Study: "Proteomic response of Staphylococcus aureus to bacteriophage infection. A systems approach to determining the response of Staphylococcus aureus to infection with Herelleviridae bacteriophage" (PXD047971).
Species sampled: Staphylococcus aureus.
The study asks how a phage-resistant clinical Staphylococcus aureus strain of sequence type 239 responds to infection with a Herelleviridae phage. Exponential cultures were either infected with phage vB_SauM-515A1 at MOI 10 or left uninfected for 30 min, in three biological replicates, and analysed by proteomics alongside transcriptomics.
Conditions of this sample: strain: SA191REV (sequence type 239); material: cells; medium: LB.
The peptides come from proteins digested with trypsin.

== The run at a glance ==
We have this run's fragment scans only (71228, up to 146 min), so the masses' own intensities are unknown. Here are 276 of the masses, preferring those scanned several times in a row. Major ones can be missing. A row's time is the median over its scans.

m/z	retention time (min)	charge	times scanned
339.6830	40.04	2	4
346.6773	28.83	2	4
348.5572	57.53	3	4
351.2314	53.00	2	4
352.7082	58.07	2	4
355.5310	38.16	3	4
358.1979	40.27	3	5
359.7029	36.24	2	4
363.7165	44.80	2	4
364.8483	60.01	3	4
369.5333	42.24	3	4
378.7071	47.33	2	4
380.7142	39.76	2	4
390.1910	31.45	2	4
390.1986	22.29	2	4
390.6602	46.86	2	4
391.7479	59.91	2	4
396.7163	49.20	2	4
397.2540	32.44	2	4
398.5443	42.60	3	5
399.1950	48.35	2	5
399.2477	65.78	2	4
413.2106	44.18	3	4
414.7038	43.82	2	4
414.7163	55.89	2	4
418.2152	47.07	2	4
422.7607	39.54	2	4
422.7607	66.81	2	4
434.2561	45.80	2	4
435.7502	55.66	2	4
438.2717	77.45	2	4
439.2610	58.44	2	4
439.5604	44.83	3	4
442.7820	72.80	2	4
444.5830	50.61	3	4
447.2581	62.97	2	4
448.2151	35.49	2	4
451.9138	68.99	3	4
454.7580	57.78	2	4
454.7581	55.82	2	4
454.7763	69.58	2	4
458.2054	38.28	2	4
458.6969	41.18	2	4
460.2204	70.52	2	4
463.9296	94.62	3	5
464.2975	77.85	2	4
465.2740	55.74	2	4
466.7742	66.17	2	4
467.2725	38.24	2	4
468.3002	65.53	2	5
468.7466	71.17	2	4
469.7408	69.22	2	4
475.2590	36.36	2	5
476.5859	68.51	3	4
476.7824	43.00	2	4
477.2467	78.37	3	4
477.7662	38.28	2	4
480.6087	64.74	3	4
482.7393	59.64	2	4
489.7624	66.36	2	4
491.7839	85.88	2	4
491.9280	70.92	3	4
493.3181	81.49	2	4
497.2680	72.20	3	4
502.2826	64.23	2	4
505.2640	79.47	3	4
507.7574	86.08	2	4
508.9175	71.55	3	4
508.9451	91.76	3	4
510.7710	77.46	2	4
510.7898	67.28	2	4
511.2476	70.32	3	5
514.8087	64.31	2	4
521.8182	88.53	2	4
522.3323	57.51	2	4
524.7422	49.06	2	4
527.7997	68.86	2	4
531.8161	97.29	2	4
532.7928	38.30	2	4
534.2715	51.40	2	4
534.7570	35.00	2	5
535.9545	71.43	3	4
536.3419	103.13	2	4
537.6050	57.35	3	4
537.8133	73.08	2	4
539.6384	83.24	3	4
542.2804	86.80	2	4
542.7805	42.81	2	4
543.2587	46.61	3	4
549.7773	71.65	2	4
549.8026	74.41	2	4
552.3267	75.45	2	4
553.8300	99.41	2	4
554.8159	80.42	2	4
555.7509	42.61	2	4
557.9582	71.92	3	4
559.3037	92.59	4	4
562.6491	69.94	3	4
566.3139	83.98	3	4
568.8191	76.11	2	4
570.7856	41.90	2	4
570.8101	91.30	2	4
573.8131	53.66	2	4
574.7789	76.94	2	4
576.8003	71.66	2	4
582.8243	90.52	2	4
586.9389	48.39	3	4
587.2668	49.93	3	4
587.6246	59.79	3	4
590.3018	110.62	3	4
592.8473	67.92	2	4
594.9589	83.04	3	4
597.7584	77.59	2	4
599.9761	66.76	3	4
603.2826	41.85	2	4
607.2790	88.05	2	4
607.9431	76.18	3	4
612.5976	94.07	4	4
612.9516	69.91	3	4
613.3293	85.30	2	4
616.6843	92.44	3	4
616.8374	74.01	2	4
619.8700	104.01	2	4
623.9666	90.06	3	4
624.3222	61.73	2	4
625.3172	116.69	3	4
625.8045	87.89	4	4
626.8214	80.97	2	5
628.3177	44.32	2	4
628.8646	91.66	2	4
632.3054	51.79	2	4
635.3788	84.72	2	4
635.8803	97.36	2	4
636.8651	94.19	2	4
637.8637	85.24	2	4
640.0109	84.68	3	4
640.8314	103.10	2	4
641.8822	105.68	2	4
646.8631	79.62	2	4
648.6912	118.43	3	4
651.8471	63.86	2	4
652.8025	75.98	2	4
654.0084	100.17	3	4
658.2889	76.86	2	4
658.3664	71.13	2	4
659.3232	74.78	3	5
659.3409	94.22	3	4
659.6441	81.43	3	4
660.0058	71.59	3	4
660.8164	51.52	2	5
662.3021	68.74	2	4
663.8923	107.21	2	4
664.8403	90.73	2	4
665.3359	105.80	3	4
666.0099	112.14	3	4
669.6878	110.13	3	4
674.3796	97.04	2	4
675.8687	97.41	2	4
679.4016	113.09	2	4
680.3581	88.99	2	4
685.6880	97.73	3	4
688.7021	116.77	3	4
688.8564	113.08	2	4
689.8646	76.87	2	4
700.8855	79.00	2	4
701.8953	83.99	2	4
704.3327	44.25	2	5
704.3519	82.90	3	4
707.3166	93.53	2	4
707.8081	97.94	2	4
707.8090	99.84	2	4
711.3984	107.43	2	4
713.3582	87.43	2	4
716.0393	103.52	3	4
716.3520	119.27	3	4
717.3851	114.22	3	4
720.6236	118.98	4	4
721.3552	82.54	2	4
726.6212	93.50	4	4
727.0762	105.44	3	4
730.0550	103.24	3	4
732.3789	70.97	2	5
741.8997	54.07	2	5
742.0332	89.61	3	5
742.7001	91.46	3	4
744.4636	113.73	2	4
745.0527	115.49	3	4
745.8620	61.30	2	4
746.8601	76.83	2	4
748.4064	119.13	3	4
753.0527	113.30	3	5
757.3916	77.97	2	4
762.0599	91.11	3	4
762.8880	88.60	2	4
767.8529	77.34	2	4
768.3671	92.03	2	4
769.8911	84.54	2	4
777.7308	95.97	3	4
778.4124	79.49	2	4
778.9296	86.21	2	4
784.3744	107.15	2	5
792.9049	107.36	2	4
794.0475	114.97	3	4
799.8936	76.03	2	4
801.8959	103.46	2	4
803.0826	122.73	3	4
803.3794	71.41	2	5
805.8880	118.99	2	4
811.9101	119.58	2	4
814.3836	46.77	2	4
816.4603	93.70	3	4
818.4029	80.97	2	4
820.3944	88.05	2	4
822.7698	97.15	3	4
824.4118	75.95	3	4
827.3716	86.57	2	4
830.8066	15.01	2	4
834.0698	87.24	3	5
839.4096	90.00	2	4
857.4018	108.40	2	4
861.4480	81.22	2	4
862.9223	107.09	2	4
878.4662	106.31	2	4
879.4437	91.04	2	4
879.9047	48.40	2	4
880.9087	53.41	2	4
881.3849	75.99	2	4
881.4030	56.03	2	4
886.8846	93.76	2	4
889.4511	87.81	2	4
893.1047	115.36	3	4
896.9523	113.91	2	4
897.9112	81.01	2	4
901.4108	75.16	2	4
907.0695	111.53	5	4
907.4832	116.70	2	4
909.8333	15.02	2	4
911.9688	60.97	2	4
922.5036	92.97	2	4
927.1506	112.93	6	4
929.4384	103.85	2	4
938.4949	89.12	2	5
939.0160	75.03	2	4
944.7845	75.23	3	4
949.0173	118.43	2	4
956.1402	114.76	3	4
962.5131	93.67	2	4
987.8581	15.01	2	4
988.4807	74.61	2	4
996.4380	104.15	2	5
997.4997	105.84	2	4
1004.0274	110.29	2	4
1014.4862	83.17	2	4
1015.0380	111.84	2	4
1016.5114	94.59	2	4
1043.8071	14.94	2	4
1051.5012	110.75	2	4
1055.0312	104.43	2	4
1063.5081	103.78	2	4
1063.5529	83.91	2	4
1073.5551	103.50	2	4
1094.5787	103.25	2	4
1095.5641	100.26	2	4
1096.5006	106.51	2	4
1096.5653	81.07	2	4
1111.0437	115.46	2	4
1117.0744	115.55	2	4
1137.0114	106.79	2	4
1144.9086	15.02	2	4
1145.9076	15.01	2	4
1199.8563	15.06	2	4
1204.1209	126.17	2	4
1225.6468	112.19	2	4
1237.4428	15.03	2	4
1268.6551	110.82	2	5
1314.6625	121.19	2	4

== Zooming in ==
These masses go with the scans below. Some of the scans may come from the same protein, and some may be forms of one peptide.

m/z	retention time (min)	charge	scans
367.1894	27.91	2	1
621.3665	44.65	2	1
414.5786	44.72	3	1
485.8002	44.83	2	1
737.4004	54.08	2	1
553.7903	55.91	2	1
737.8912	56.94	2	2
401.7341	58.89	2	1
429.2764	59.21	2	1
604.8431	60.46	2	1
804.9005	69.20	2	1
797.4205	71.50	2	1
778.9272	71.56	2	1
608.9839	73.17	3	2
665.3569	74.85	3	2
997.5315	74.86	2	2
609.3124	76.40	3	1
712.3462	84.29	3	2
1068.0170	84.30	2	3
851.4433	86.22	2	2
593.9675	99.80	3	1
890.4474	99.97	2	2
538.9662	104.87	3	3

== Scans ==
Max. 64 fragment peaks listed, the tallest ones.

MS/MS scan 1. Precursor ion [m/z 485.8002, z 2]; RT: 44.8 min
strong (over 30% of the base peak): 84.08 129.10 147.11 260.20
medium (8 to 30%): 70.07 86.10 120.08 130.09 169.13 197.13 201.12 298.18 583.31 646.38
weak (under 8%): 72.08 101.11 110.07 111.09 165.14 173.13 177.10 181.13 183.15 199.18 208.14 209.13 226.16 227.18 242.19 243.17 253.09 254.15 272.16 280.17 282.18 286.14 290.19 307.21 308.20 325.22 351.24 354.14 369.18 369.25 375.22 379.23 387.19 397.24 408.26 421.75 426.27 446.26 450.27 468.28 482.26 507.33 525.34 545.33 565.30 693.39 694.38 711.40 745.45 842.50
Ranked matches:
1. KPVTVADLK, near certain
Protein: Formate--tetrahydrofolate ligase (fhs, Q99TD2)
Labelled peaks:
mz,ion
147.11,y1+ +K
260.20,y2+ +L
375.22,y3+ +D
446.26,y4+ +A
545.33,y5+ +V
646.38,y6+ +T
745.45,y7+ +V
842.50,y8+ +P
421.75,y8++
226.16,b2+ +KP
325.22,b3+ +V
426.27,b4+ +T
525.34,b5+ +V
711.40,b7+ +AD
129.10,y1-H2O+
130.09,y1-NH3+
242.19,y2-H2O+
243.17,y2-NH3+
208.14,b2-H2O+
209.13,b2-NH3+
307.21,b3-H2O+
308.20,b3-NH3+
408.26,b4-H2O+
507.33,b5-H2O+
693.39,b7-H2O+
694.38,b7-NH3+
101.11,a1+
169.13,internal-PV-CO
173.13,internal-VT-CO
197.13,internal-PV
201.12,internal-VT
254.15,internal-TVA-H2O
272.16,internal-TVA
280.17,internal-PVT-H2O
286.14,internal-VAD
298.18,internal-PVT
387.19,internal-TVAD
397.24,internal-PVTV
468.28,internal-PVTVA
583.31,internal-PVTVAD
70.07,immonium P
72.08,immonium V
84.08,immonium K-NH3
86.10,immonium L/I

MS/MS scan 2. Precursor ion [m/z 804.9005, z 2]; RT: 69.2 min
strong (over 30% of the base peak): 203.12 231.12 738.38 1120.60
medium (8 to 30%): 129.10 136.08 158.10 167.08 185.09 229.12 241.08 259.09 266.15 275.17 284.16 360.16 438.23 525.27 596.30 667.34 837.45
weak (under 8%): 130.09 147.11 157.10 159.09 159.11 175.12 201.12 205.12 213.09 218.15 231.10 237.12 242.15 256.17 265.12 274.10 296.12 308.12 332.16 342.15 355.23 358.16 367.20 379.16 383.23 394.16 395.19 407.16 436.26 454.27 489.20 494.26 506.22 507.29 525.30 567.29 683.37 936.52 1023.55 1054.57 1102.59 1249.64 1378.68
Ranked matches:
1. MVEEPSVVAAASYGAK, near certain
Protein: 3-hydroxy-3-methylglutaryl coenzyme A reductase (mvaA, A0A0D6GTK5)
Labelled peaks:
mz,ion
147.11,y1+ +K
218.15,y2+ +A
275.17,y3+ +G
438.23,y4+ +Y
525.27,y5+ +S
596.30,y6+ +A
667.34,y7+ +A
738.38,y8+ +A
837.45,y9+ +V
936.52,y10+ +V
1023.55,y11+ +S
1120.60,y12+ +P
1249.64,y13+ +E
1378.68,y14+ +E
231.12,b2+ +MV
360.16,b3+ +E
489.20,b4+ +E
129.10,y1-H2O+
130.09,y1-NH3+
201.12,y2-NH3+
1102.59,y12-H2O+
342.15,b3-H2O+
203.12,a2+
332.16,a3+
157.10,internal-PS-CO
167.08,internal-PS-H2O
185.09,internal-PS
229.12,internal-VE
231.10,internal-EE-CO
241.08,internal-EE-H2O
242.15,internal-VAA
259.09,internal-EE
266.15,internal-PSV-H2O
284.16,internal-PSV
308.12,internal-SYG
358.16,internal-VEE
379.16,internal-ASYG
383.23,internal-PSVV
454.27,internal-PSVVA
525.30,internal-PSVVAA
136.08,immonium Y

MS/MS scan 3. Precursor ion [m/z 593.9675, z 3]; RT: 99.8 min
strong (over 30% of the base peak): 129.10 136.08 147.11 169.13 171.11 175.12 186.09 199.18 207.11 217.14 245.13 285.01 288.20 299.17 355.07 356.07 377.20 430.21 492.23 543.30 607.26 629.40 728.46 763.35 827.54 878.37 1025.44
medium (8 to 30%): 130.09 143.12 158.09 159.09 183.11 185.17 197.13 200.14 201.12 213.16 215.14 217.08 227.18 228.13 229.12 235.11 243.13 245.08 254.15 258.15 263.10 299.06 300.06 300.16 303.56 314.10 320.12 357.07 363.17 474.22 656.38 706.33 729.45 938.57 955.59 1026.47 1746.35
Ranked matches:
1. IMIGQIVFDGVDDTEK, near certain
Protein: 3-hydroxy-3-methylglutaryl coenzyme A reductase (mvaA, A0A0D6GTK5)
Labelled peaks:
mz,ion
147.11,y1+ +K
377.20,y3+ +TE
492.23,y4+ +D
607.26,y5+ +D
706.33,y6+ +V
763.35,y7+ +G
878.37,y8+ +D
1025.44,y9+ +F
245.13,b2+ +IM
543.30,b5+ +IGQ
656.38,b6+ +I
129.10,y1-H2O+
130.09,y1-NH3+
258.15,y2-H2O+
474.22,y4-H2O+
217.14,a2+
299.17,internal-IGQ
320.12,internal-FDG
430.21,internal-MIGQ

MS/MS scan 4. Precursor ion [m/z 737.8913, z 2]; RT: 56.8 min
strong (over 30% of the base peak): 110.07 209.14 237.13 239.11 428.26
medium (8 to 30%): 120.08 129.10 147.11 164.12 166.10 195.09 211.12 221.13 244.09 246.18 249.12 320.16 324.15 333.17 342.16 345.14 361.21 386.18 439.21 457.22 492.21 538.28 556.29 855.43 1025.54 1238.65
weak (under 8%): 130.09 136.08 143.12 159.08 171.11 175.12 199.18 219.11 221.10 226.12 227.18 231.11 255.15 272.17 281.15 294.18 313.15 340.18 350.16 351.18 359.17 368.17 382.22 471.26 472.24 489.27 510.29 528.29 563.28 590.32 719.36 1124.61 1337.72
Ranked matches:
1. HVNVGLGGPTN(deam)GVPR, near certain
Protein: Formate--tetrahydrofolate ligase (fhs, Q99TD2)
Labelled peaks:
mz,ion
175.12,y1+ +R
272.17,y2+ +P
428.26,y4+ +GV
855.43,y9+
1025.54,y11+ +GL
1124.61,y12+ +V
1238.65,y13+ +N
1337.72,y14+ +V
237.13,b2+ +HV
351.18,b3+ +N
255.15,y2-NH3+
333.17,b3-H2O+
209.14,a2+
313.15,internal-GGPT
110.07,immonium H

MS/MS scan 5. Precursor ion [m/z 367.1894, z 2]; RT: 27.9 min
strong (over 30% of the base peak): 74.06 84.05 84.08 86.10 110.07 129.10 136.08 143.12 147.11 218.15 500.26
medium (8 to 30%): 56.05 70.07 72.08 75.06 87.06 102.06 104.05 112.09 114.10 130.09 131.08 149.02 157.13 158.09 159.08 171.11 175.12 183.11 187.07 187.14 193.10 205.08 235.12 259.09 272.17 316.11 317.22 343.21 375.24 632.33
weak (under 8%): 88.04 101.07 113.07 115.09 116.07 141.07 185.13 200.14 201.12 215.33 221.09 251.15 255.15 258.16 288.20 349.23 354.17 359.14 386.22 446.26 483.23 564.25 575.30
Ranked matches:
1. TGEEVAK, near certain
Protein: 3-hydroxy-3-methylglutaryl coenzyme A reductase (mvaA, A0A0D6GTK5)
Labelled peaks:
mz,ion
147.11,y1+ +K
218.15,y2+ +A
317.22,y3+ +V
446.26,y4+ +E
575.30,y5+ +E
632.33,y6+ +G
159.08,b2+ +TG
129.10,y1-H2O+
130.09,y1-NH3+
200.14,y2-H2O+
201.12,y2-NH3+
141.07,b2-H2O+
74.06,a1+
131.08,a2+
316.11,internal-GEE
72.08,immonium V
84.05,immonium E-H2O
84.08,immonium K-NH3
102.06,immonium E

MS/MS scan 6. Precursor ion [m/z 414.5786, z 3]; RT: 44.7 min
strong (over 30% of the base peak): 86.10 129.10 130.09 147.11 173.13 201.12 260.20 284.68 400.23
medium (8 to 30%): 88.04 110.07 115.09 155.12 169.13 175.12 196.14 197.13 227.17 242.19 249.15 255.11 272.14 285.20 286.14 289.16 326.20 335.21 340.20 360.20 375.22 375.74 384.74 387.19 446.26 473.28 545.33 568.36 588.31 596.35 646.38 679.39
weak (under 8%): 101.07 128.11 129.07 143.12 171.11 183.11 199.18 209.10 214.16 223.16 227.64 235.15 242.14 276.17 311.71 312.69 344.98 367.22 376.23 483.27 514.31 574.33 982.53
Relative to scan 1, this peptide measures about 271.13 Da heavier. The peaks in common include scan 1's y1+, y2+, y3+, y4+, y5+ and y6+. Shifted by that mass: that scan's b3+ to 596.35 (b5+ here), b7+ to 982.53 (b9+ here).
Ranked matches:
1. DRKPVTVADLK, near certain
Protein: Formate--tetrahydrofolate ligase (fhs, Q99TD2)
Labelled peaks:
mz,ion
147.11,y1+ +K
260.20,y2+ +L
375.22,y3+ +D
446.26,y4+ +A
545.33,y5+ +V
646.38,y6+ +T
272.14,b2+ +DR
400.23,b3+ +K
249.15,b4++ +P
596.35,b5+ +V
982.53,b9+
129.10,y1-H2O+
130.09,y1-NH3+
242.19,y2-H2O+
255.11,b2-NH3+
679.39,b6-H2O+
340.20,b6-H2O++
88.04,a1+
568.36,a5+
143.12,internal-VA-CO
169.13,internal-PV-CO
171.11,internal-VA
173.13,internal-VT-CO
183.11,internal-VT-H2O
197.13,internal-PV
201.12,internal-VT
285.20,internal-RK
286.14,internal-VAD
387.19,internal-TVAD
86.10,immonium L/I

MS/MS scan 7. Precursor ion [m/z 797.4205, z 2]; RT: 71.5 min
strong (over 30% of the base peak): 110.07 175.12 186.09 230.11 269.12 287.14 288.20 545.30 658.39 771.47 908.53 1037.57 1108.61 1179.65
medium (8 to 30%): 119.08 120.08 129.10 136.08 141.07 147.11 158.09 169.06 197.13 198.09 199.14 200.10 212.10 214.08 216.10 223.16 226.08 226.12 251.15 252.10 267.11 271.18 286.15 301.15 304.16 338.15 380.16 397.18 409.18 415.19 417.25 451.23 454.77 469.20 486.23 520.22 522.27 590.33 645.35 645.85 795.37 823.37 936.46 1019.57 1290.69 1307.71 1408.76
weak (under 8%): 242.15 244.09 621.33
Ranked matches:
1. ANTQAAEHILQEIR, near certain
Protein: 3-hydroxy-3-methylglutaryl coenzyme A reductase (mvaA, A0A0D6GTK5)
Labelled peaks:
mz,ion
175.12,y1+ +R
288.20,y2+ +I
417.25,y3+ +E
545.30,y4+ +Q
658.39,y5+ +L
771.47,y6+ +I
908.53,y7+ +H
454.77,y7++
1037.57,y8+ +E
1108.61,y9+ +A
1179.65,y10+ +A
590.33,y10++
1307.71,y11+ +Q
1408.76,y12+ +T
186.09,b2+ +AN
287.14,b3+ +T
415.19,b4+ +Q
486.23,b5+ +A
823.37,b8+ +AEH
936.46,b9+ +I
271.18,y2-NH3+
1019.57,y8-H2O+
1290.69,y11-NH3+
645.35,y11-H2O++
645.85,y11-NH3++
169.06,b2-NH3+
269.12,b3-H2O+
397.18,b4-H2O+
469.20,b5-NH3+
158.09,a2+
795.37,a8+
198.09,internal-NT-H2O
200.10,internal-QA
212.10,internal-TQ-H2O
216.10,internal-NT
223.16,internal-HI-CO
230.11,internal-TQ
242.15,internal-LQ
251.15,internal-HI
267.11,internal-EH
301.15,internal-TQA
338.15,internal-AEH
409.18,internal-AAEH
451.23,internal-AEHI
110.07,immonium H

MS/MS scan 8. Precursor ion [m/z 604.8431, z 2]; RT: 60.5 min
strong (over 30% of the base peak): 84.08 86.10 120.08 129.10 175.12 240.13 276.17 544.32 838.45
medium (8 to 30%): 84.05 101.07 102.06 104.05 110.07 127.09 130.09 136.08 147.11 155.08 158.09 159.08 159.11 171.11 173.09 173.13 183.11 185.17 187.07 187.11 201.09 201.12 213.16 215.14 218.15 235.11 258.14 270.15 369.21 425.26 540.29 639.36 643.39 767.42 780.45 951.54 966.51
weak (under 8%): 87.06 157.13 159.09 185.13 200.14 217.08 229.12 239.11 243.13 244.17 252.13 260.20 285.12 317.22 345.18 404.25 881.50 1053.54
Ranked matches:
1. ASVLAQVDIHR, near certain
Protein: 3-hydroxy-3-methylglutaryl coenzyme A reductase (mvaA, A0A0D6GTK5)
Labelled peaks:
mz,ion
175.12,y1+ +R
425.26,y3+ +IH
540.29,y4+ +D
639.36,y5+ +V
767.42,y6+ +Q
838.45,y7+ +A
951.54,y8+ +L
159.08,b2+ +AS
258.14,b3+ +V
158.09,y1-NH3+
240.13,b3-H2O+
84.05,immonium Q-NH3
86.10,immonium L/I
101.07,immonium Q
110.07,immonium H
Probably mixed in: AEIEGEMGDTHVGLQAR (3+), giving b2+ 201.09, y5+ 544.32, y6+ 643.39, y7+ 780.45, y8+ 881.50, y10+ 1053.54

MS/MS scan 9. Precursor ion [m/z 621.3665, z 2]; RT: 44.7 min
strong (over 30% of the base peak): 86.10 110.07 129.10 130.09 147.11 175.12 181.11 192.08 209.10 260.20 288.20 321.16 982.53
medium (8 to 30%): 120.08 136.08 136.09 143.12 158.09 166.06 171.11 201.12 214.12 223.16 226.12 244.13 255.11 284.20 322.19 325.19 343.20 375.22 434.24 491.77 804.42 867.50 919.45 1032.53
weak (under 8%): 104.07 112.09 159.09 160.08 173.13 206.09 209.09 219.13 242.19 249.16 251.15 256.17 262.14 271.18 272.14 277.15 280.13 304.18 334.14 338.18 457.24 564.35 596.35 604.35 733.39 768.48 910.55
Same neutral mass as scan 6, at another charge and at about the same time. The peaks in common include scan 6's b2+, b5+, b9+, y1+, y2+ and y3+.
Ranked matches:
1. DRKPVTVADLK, near certain
Protein: Formate--tetrahydrofolate ligase (fhs, Q99TD2)
Labelled peaks:
mz,ion
147.11,y1+ +K
260.20,y2+ +L
375.22,y3+ +D
272.14,b2+ +DR
596.35,b5+ +KPV
867.50,b8+ +TVA
982.53,b9+ +D
491.77,b9++
129.10,y1-H2O+
130.09,y1-NH3+
242.19,y2-H2O+
255.11,b2-NH3+
86.10,immonium L/I
112.09,immonium R-NH3

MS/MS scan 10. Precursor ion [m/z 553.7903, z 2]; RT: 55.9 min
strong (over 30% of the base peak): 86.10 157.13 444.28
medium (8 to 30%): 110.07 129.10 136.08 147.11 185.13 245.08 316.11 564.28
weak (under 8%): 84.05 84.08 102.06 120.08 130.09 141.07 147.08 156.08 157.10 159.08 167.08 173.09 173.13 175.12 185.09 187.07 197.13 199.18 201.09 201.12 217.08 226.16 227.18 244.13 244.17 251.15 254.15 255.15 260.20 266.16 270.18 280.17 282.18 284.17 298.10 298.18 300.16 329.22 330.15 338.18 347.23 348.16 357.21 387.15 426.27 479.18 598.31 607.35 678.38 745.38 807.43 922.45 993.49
Ranked matches:
1. IADEAYPSIK, near certain
Protein: 3-hydroxy-3-methylglutaryl coenzyme A reductase (mvaA, A0A0D6GTK5)
Labelled peaks:
mz,ion
147.11,y1+ +K
260.20,y2+ +I
347.23,y3+ +S
444.28,y4+ +P
607.35,y5+ +Y
678.38,y6+ +A
807.43,y7+ +E
922.45,y8+ +D
993.49,y9+ +A
185.13,b2+ +IA
300.16,b3+ +D
129.10,y1-H2O+
130.09,y1-NH3+
329.22,y3-H2O+
426.27,y4-H2O+
157.13,a2+
157.10,internal-PS-CO
159.08,internal-AD-CO
167.08,internal-PS-H2O
173.09,internal-EA-CO
173.13,internal-SI-CO
185.09,internal-PS
187.07,internal-AD
201.09,internal-EA
201.12,internal-SI
217.08,internal-DE-CO
245.08,internal-DE
280.17,internal-PSI-H2O
298.10,internal-ADE-H2O
298.18,internal-PSI
316.11,internal-ADE
330.15,internal-YPS-H2O
348.16,internal-YPS
387.15,internal-ADEA
479.18,internal-DEAY
84.05,immonium E-H2O
84.08,immonium K-NH3
86.10,immonium L/I
102.06,immonium E
136.08,immonium Y

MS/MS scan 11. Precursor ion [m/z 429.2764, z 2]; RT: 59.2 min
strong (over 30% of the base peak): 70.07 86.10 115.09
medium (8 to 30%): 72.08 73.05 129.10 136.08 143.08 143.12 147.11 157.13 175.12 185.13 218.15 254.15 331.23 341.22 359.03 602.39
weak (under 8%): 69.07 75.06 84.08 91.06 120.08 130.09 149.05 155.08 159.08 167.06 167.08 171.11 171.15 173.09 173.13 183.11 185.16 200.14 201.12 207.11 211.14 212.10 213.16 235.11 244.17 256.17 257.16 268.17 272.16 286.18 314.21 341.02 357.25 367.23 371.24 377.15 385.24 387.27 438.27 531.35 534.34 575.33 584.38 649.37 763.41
Ranked matches:
1. SLAIVVGAK, toss-up
Protein: 3-hydroxy-3-methylglutaryl coenzyme A reductase (mvaA, A0A0D6GTK5), if the peptide is right
Labelled peaks:
mz,ion
147.11,y1+ +K
218.15,y2+ +A
201.12,b2+ +SL
272.16,b3+ +A
385.24,b4+ +I
129.10,y1-H2O+
130.09,y1-NH3+
200.14,y2-H2O+
257.16,y3-H2O+
183.11,b2-H2O+
254.15,b3-H2O+
367.23,b4-H2O+
173.13,a2+
244.17,a3+
357.25,a4+
256.17,internal-VVG
72.08,immonium V
84.08,immonium K-NH3
86.10,immonium L/I

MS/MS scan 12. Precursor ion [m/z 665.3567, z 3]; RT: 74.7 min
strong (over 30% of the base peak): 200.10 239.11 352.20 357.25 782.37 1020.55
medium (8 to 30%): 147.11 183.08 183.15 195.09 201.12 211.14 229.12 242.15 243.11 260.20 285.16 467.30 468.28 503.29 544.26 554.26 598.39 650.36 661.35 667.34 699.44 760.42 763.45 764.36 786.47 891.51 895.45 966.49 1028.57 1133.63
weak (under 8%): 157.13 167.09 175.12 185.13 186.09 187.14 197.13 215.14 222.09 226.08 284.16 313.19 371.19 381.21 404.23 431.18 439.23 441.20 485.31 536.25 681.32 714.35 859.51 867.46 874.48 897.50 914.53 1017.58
Ranked matches:
1. THLSDLDIANQSTLQPIK, near certain
Protein: Formate--tetrahydrofolate ligase (fhs, Q99TD2)
Labelled peaks:
mz,ion
147.11,y1+ +K
260.20,y2+ +I
357.25,y3+ +P
485.31,y4+ +Q
598.39,y5+ +L
699.44,y6+ +T
786.47,y7+ +S
914.53,y8+ +Q
1028.57,y9+ +N
239.11,b2+ +TH
352.20,b3+ +L
439.23,b4+ +S
554.26,b5+ +D
667.34,b6+ +L
782.37,b7+ +D
895.45,b8+ +I
966.49,b9+ +A
467.30,y4-H2O+
468.28,y4-NH3+
897.50,y8-NH3+
536.25,b5-H2O+
764.36,b7-H2O+
867.46,a8+
157.13,internal-IA-CO
183.15,internal-PI-CO
185.13,internal-IA
186.09,internal-AN
187.14,internal-TL-CO
197.13,internal-TL-H2O
201.12,internal-LS
211.14,internal-PI
215.14,internal-TL
229.12,internal-DL
242.15,internal-LQ
243.11,internal-NQ
431.18,internal-SDLD

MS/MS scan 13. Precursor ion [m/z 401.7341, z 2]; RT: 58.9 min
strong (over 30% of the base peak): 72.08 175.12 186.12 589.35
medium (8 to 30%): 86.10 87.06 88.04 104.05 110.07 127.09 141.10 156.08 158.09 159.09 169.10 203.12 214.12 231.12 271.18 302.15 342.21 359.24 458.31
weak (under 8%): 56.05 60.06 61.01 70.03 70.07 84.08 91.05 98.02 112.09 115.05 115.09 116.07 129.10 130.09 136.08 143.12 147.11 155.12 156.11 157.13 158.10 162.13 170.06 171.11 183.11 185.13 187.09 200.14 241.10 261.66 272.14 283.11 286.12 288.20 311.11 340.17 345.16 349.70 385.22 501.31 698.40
Ranked matches:
1. NVMVALR, near certain
Protein: Formate--tetrahydrofolate ligase (fhs, Q99TD2)
Labelled peaks:
mz,ion
175.12,y1+ +R
288.20,y2+ +L
359.24,y3+ +A
458.31,y4+ +V
589.35,y5+ +M
214.12,b2+ +NV
345.16,b3+ +M
158.09,y1-NH3+
271.18,y2-NH3+
342.21,y3-NH3+
87.06,a1+
186.12,a2+
143.12,internal-VA-CO
157.13,internal-AL-CO
171.11,internal-VA
185.13,internal-AL
203.12,internal-VM-CO
231.12,internal-VM
302.15,internal-MVA
72.08,immonium V
86.10,immonium L/I
104.05,immonium M
112.09,immonium R-NH3

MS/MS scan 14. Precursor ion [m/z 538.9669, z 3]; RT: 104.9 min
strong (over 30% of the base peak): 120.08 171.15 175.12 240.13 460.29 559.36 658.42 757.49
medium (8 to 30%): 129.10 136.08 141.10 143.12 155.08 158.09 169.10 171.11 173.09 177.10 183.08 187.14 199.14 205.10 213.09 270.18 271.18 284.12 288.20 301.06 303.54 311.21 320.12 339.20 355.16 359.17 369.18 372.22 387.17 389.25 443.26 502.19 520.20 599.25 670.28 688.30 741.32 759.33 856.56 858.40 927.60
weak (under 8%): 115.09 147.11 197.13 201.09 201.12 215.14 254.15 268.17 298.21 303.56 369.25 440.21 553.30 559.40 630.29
Ranked matches:
1. EAGFDPAAVVVVATIR, near certain
Protein: a variant or close relative of Formate--tetrahydrofolate ligase (fhs, Q99TD2)
Labelled peaks:
mz,ion
175.12,y1+ +R
288.20,y2+ +I
389.25,y3+ +T
460.29,y4+ +A
559.36,y5+ +V
658.42,y6+ +V
757.49,y7+ +V
856.56,y8+ +V
927.60,y9+ +A
201.09,b2+ +EA
520.20,b5+ +GFD
688.30,b7+ +PA
759.33,b8+ +A
858.40,b9+ +V
158.09,y1-NH3+
271.18,y2-NH3+
372.22,y3-NH3+
443.26,y4-NH3+
183.08,b2-H2O+
387.17,b4-H2O+
502.19,b5-H2O+
599.25,b6-H2O+
670.28,b7-H2O+
741.32,b8-H2O+
173.09,a2+
141.10,internal-PA-CO
143.12,internal-AV-CO
169.10,internal-PA
171.11,internal-AV
171.15,internal-VV-CO
177.10,internal-GF-CO
187.14,internal-TI-CO
197.13,internal-TI-H2O
199.14,internal-VV
205.10,internal-GF
213.09,internal-DP
215.14,internal-TI
240.13,internal-PAA
270.18,internal-AVV
284.12,internal-DPA
298.21,internal-VVV
320.12,internal-GFD
339.20,internal-PAAV
355.16,internal-DPAA
369.25,internal-AVVV
120.08,immonium F

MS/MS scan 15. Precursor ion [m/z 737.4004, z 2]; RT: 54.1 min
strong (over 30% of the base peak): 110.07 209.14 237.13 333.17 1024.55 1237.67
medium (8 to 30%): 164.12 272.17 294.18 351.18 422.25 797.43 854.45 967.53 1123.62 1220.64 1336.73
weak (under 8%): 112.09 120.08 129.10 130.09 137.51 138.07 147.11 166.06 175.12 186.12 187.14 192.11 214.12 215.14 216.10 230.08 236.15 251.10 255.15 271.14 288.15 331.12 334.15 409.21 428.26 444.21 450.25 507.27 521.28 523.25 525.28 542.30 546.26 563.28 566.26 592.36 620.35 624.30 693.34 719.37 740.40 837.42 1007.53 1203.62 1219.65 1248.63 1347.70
Relative to scan 4, this peptide measures about 0.98 Da lighter. Shared peaks include scan 4's b2+, b3+, y1+, y2+ and y4+. Moved by the same mass: scan 4's y9+ to 854.45, y11+ to 1024.55, y12+ to 1123.62, y13+ to 1237.67, y14+ to 1336.73.
Ranked matches:
1. HVNVGLGGPTNGVPR, near certain
Protein: Formate--tetrahydrofolate ligase (fhs, Q99TD2)
Labelled peaks:
mz,ion
175.12,y1+ +R
272.17,y2+ +P
428.26,y4+ +GV
542.30,y5+ +N
740.40,y7+ +PT
797.43,y8+ +G
854.45,y9+ +G
967.53,y10+ +L
1024.55,y11+ +G
1123.62,y12+ +V
1237.67,y13+ +N
1336.73,y14+ +V
237.13,b2+ +HV
351.18,b3+ +N
450.25,b4+ +V
507.27,b5+ +G
620.35,b6+ +L
255.15,y2-NH3+
525.28,y5-NH3+
837.42,y9-NH3+
1007.53,y11-NH3+
1219.65,y13-H2O+
1220.64,y13-NH3+
333.17,b3-H2O+
334.15,b3-NH3+
209.14,a2+
422.25,a4+
592.36,a6+
186.12,internal-VN-CO
214.12,internal-VN
216.10,internal-TN
271.14,internal-NVG
110.07,immonium H
112.09,immonium R-NH3

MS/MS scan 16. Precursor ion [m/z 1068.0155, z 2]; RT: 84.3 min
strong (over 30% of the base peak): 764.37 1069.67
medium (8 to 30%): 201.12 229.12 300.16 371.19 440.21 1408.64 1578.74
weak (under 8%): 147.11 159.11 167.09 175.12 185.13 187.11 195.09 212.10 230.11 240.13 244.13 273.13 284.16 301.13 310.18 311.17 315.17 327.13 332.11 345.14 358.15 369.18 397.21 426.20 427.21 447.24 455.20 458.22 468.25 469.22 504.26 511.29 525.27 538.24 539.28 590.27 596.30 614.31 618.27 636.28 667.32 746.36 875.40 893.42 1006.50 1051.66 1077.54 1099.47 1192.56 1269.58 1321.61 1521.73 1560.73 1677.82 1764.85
Ranked matches:
1. DIAASVGISEDALEPYGHYK, near certain
Protein: Formate--tetrahydrofolate ligase (fhs, Q99TD2)
Labelled peaks:
mz,ion
147.11,y1+ +K
310.18,y2+ +Y
447.24,y3+ +H
504.26,y4+ +G
667.32,y5+ +Y
764.37,y6+ +P
893.42,y7+ +E
1006.50,y8+ +L
1077.54,y9+ +A
1192.56,y10+ +D
1321.61,y11+ +E
1408.64,y12+ +S
1521.73,y13+ +I
1578.74,y14+ +G
1677.82,y15+ +V
1764.85,y16+ +S
229.12,b2+ +DI
300.16,b3+ +A
371.19,b4+ +A
458.22,b5+ +S
614.31,b7+ +VG
875.40,y7-H2O+
1560.73,y14-H2O+
440.21,b5-H2O+
539.28,b6-H2O+
596.30,b7-H2O+
201.12,a2+
159.11,internal-SV-CO
167.09,internal-GH-CO
185.13,internal-IA
187.11,internal-SV
195.09,internal-GH
212.10,internal-AAS-H2O
230.11,internal-AAS
244.13,internal-SVG
273.13,internal-HY-CO
301.13,internal-HY
315.17,internal-ASVG
332.11,internal-SED
358.15,internal-YGH
455.20,internal-PYGH
618.27,internal-PYGHY

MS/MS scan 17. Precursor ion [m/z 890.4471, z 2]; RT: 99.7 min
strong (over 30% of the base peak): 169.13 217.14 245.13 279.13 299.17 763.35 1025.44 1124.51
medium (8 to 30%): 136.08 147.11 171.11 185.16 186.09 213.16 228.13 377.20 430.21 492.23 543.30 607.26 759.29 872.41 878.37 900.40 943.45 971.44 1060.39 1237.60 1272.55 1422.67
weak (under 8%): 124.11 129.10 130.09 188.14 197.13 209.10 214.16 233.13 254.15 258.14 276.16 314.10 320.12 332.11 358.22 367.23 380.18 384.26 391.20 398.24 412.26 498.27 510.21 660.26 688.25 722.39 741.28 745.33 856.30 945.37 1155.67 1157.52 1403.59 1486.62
Same neutral mass as scan 3, at another charge and at about the same time. Recurring here: scan 3's b5+, y1+, y3+, y4+, y5+, y7+, y8+ and y9+.
Ranked matches:
1. IMIGQIVFDGVDDTEK, near certain
Protein: 3-hydroxy-3-methylglutaryl coenzyme A reductase (mvaA, A0A0D6GTK5)
Labelled peaks:
mz,ion
147.11,y1+ +K
276.16,y2+ +E
377.20,y3+ +T
492.23,y4+ +D
607.26,y5+ +D
763.35,y7+ +GV
878.37,y8+ +D
1025.44,y9+ +F
1124.51,y10+ +V
1237.60,y11+ +I
1422.67,y13+ +GQ
245.13,b2+ +IM
358.22,b3+ +I
543.30,b5+ +GQ
129.10,y1-H2O+
130.09,y1-NH3+
258.14,y2-H2O+
745.33,y7-H2O+
217.14,a2+
171.11,internal-IG
185.16,internal-IV-CO
186.09,internal-GQ
213.16,internal-IV
299.17,internal-IGQ
314.10,internal-DDT-H2O
320.12,internal-FDG
332.11,internal-DDT
398.24,internal-GQIV
412.26,internal-IGQI
430.21,internal-MIGQ

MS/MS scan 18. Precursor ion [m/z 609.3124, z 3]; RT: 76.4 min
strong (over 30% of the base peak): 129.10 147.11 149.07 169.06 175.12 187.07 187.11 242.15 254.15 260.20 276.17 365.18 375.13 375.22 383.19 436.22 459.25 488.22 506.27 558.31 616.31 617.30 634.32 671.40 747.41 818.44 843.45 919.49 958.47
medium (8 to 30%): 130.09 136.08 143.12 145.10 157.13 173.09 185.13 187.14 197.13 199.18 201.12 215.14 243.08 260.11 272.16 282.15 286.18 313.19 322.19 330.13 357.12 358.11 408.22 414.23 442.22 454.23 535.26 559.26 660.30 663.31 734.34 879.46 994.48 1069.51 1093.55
Ranked matches:
1. GVMN(deam)GIHAVVLATGNDTR, long shot
Protein: 3-hydroxy-3-methylglutaryl coenzyme A reductase (mvaA, A0A0D6GTK5), if the peptide is right
Labelled peaks:
mz,ion
175.12,y1+ +R
276.17,y2+ +T
663.31,y6+
734.34,y7+ +A
488.22,y4-NH3+
129.10,a2+

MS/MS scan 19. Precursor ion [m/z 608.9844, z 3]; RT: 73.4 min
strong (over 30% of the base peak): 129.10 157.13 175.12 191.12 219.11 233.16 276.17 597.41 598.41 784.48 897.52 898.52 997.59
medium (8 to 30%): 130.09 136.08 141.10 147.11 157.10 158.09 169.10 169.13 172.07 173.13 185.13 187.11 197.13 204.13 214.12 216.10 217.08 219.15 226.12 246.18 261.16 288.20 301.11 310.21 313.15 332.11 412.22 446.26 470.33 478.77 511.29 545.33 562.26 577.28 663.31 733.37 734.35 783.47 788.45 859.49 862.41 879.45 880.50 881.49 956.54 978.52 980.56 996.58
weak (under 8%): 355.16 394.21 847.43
Ranked matches:
1. GVMNGIHAVVLATGNDTR, very likely
Protein: 3-hydroxy-3-methylglutaryl coenzyme A reductase (mvaA, A0A0D6GTK5)
Labelled peaks:
mz,ion
175.12,y1+ +R
276.17,y2+ +T
562.26,y5+ +GND
663.31,y6+ +T
734.35,y7+ +A
847.43,y8+ +L
157.10,b2+ +GV
879.45,b9+
978.52,b10+ +V
158.09,y1-NH3+
129.10,a2+

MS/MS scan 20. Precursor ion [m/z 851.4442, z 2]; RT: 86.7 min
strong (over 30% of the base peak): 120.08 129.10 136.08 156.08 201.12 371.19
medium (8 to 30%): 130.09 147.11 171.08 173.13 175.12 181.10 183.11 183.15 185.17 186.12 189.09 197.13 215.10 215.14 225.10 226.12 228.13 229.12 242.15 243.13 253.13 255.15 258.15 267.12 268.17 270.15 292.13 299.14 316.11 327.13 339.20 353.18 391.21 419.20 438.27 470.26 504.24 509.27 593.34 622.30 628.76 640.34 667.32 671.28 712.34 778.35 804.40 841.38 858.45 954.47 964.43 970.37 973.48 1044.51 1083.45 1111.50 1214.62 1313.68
Ranked matches:
1. STVTVGLADAFHELNK, near certain
Protein: Formate--tetrahydrofolate ligase (fhs, Q99TD2)
Labelled peaks:
mz,ion
147.11,y1+ +K
640.34,y5+
858.45,y7+ +AF
973.48,y8+ +D
1044.51,y9+ +A
1214.62,y11+ +GL
1313.68,y12+ +V
189.09,b2+ +ST
129.10,y1-H2O+
130.09,y1-NH3+
171.08,b2-H2O+
270.15,b3-H2O+
371.19,b4-H2O+
470.26,b5-H2O+
242.15,internal-GLA
258.15,internal-TVG
120.08,immonium F

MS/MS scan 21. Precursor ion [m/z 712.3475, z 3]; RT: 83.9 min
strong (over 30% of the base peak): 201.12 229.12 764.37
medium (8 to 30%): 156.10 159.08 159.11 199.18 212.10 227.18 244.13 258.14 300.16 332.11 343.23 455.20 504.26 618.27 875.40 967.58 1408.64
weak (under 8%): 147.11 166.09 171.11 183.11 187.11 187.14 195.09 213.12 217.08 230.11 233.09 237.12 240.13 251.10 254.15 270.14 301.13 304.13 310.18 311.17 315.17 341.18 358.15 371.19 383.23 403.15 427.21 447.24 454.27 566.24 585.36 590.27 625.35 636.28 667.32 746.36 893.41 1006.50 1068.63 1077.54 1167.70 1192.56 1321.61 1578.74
Same neutral mass as scan 16, in a different charge state and at about the same time. The peaks in common include scan 16's y6+, y7+, y8+, y9+, y10+, y11+, y12+ and y14+.
Ranked matches:
1. DIAASVGISEDALEPYGHYK, near certain
Protein: Formate--tetrahydrofolate ligase (fhs, Q99TD2)
Labelled peaks:
mz,ion
147.11,y1+ +K
310.18,y2+ +Y
447.24,y3+ +H
504.26,y4+ +G
667.32,y5+ +Y
764.37,y6+ +P
893.41,y7+ +E
1006.50,y8+ +L
1077.54,y9+ +A
1192.56,y10+ +D
1321.61,y11+ +E
1408.64,y12+ +S
1578.74,y14+ +GI
229.12,b2+ +DI
300.16,b3+ +A
371.19,b4+ +A
875.40,y7-H2O+
201.12,a2+
159.11,internal-SV-CO
171.11,internal-GI
187.11,internal-SV
195.09,internal-GH
212.10,internal-AAS-H2O
217.08,internal-SE
230.11,internal-AAS
244.13,internal-SVG
301.13,internal-HY
315.17,internal-ASVG
332.11,internal-SED
358.15,internal-YGH
403.15,internal-SEDA
455.20,internal-PYGH
618.27,internal-PYGHY
Probably mixed in: TGVVTPTAILEPVK (2+), giving b2+ 159.08, b3+ 258.14, y3+ 343.23, y5+ 585.36, y9+ 967.58, y10+ 1068.63, y11+ 1167.70

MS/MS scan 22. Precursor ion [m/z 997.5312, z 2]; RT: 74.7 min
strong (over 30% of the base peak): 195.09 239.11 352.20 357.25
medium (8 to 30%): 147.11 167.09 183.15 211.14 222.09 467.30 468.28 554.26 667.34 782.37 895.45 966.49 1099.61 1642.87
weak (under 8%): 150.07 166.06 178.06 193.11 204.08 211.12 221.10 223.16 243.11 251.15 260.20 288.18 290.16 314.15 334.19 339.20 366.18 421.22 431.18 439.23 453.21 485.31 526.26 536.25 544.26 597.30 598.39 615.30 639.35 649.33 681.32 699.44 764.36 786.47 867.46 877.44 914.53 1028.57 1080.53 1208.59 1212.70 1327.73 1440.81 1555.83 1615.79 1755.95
Same neutral mass as scan 12, at another charge and at about the same time. Recurring here: that scan's y2+, y3+, y4+, y5+, y6+, y7+, y8+ and y9+.
Ranked matches:
1. THLSDLDIANQSTLQPIK, near certain
Protein: Formate--tetrahydrofolate ligase (fhs, Q99TD2)
Labelled peaks:
mz,ion
147.11,y1+ +K
260.20,y2+ +I
357.25,y3+ +P
485.31,y4+ +Q
598.39,y5+ +L
699.44,y6+ +T
786.47,y7+ +S
914.53,y8+ +Q
1028.57,y9+ +N
1099.61,y10+ +A
1212.70,y11+ +I
1327.73,y12+ +D
1440.81,y13+ +L
1555.83,y14+ +D
1642.87,y15+ +S
1755.95,y16+ +L
239.11,b2+ +TH
352.20,b3+ +L
439.23,b4+ +S
554.26,b5+ +D
667.34,b6+ +L
782.37,b7+ +D
895.45,b8+ +I
966.49,b9+ +A
1080.53,b10+ +N
1208.59,b11+ +Q
467.30,y4-H2O+
468.28,y4-NH3+
221.10,b2-H2O+
334.19,b3-H2O+
421.22,b4-H2O+
536.25,b5-H2O+
649.33,b6-H2O+
764.36,b7-H2O+
877.44,b8-H2O+
211.12,a2+
639.35,a6+
867.46,a8+
183.15,internal-PI-CO
211.14,internal-PI
223.16,internal-HL-CO
243.11,internal-NQ
251.15,internal-HL
314.15,internal-ANQ
339.20,internal-LQP
431.18,internal-SDLD
453.21,internal-HLSD

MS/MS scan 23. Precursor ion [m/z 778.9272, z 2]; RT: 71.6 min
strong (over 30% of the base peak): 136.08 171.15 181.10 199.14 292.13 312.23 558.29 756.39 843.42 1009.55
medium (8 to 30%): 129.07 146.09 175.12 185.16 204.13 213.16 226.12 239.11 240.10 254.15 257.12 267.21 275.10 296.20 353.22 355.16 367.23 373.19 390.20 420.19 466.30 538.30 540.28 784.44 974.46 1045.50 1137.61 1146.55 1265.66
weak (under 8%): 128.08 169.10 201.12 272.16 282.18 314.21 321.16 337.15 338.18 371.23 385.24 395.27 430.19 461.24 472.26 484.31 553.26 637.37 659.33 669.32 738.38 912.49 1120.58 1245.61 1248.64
Ranked matches:
1. VVLVTAMSPTPAGEGK, very likely
Protein: Formate--tetrahydrofolate ligase (fhs, Q99TD2)
Labelled peaks:
mz,ion
204.13,y2+ +GK
390.20,y4+ +GE
461.24,y5+ +A
558.29,y6+ +P
659.33,y7+ +T
756.39,y8+ +P
843.42,y9+ +S
974.46,y10+ +M
1045.50,y11+ +A
1146.55,y12+ +T
1245.61,y13+ +V
199.14,b2+ +VV
312.23,b3+ +L
540.28,y6-H2O+
738.38,y8-H2O+
171.15,a2+
129.07,internal-AG
169.10,internal-PA
185.16,internal-VL-CO
201.12,internal-VT
213.16,internal-VL
226.12,internal-PAG
254.15,internal-VTA-H2O
272.16,internal-VTA
296.20,internal-LVT-H2O
314.21,internal-LVT
355.16,internal-PAGE
385.24,internal-LVTA
553.26,internal-PTPAGE

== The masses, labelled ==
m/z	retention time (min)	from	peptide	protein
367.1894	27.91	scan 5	TGEEVAK	mvaA
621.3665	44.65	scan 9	DRKPVTVADLK	fhs
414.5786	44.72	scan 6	DRKPVTVADLK	fhs
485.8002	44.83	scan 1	KPVTVADLK	fhs
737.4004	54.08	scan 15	HVNVGLGGPTNGVPR	fhs
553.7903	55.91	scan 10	IADEAYPSIK	mvaA
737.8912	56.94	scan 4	HVNVGLGGPTN(deam)GVPR	fhs
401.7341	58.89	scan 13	NVMVALR	fhs
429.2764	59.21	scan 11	SLAIVVGAK (uncertain)	mvaA, if the peptide is right
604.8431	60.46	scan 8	ASVLAQVDIHR	mvaA
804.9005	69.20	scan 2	MVEEPSVVAAASYGAK	mvaA
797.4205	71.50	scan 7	ANTQAAEHILQEIR	mvaA
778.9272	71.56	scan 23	VVLVTAMSPTPAGEGK	fhs
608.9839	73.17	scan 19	GVMNGIHAVVLATGNDTR	mvaA
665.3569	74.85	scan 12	THLSDLDIANQSTLQPIK	fhs
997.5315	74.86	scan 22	THLSDLDIANQSTLQPIK	fhs
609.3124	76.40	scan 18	GVMN(deam)GIHAVVLATGNDTR (only a guess)	mvaA, if the peptide is right
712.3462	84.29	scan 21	DIAASVGISEDALEPYGHYK	fhs
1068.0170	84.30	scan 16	DIAASVGISEDALEPYGHYK	fhs
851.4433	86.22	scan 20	STVTVGLADAFHELNK	fhs
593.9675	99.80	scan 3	IMIGQIVFDGVDDTEK	mvaA
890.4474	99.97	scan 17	IMIGQIVFDGVDDTEK	mvaA
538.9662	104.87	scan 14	EAGFDPAAVVVVATIR	a variant or close relative of fhs

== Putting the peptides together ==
- Scans 1, 4, 6, 9, 12, 13, 14, 15, 16, 20, 21, 22 and 23: 9 peptides of Formate--tetrahydrofolate ligase (fhs, Q99TD2) or of its close relatives.
- Scans 2, 3, 5, 7, 8, 10, 17 and 19: 7 peptides of 3-hydroxy-3-methylglutaryl coenzyme A reductase (mvaA, A0A0D6GTK5). These scans cover residues 78-93, 109-124, 139-148, 236-242, 247-257, 264-281 and 410-423 of its 425 residues. Scans 11 and 18 may belong here too.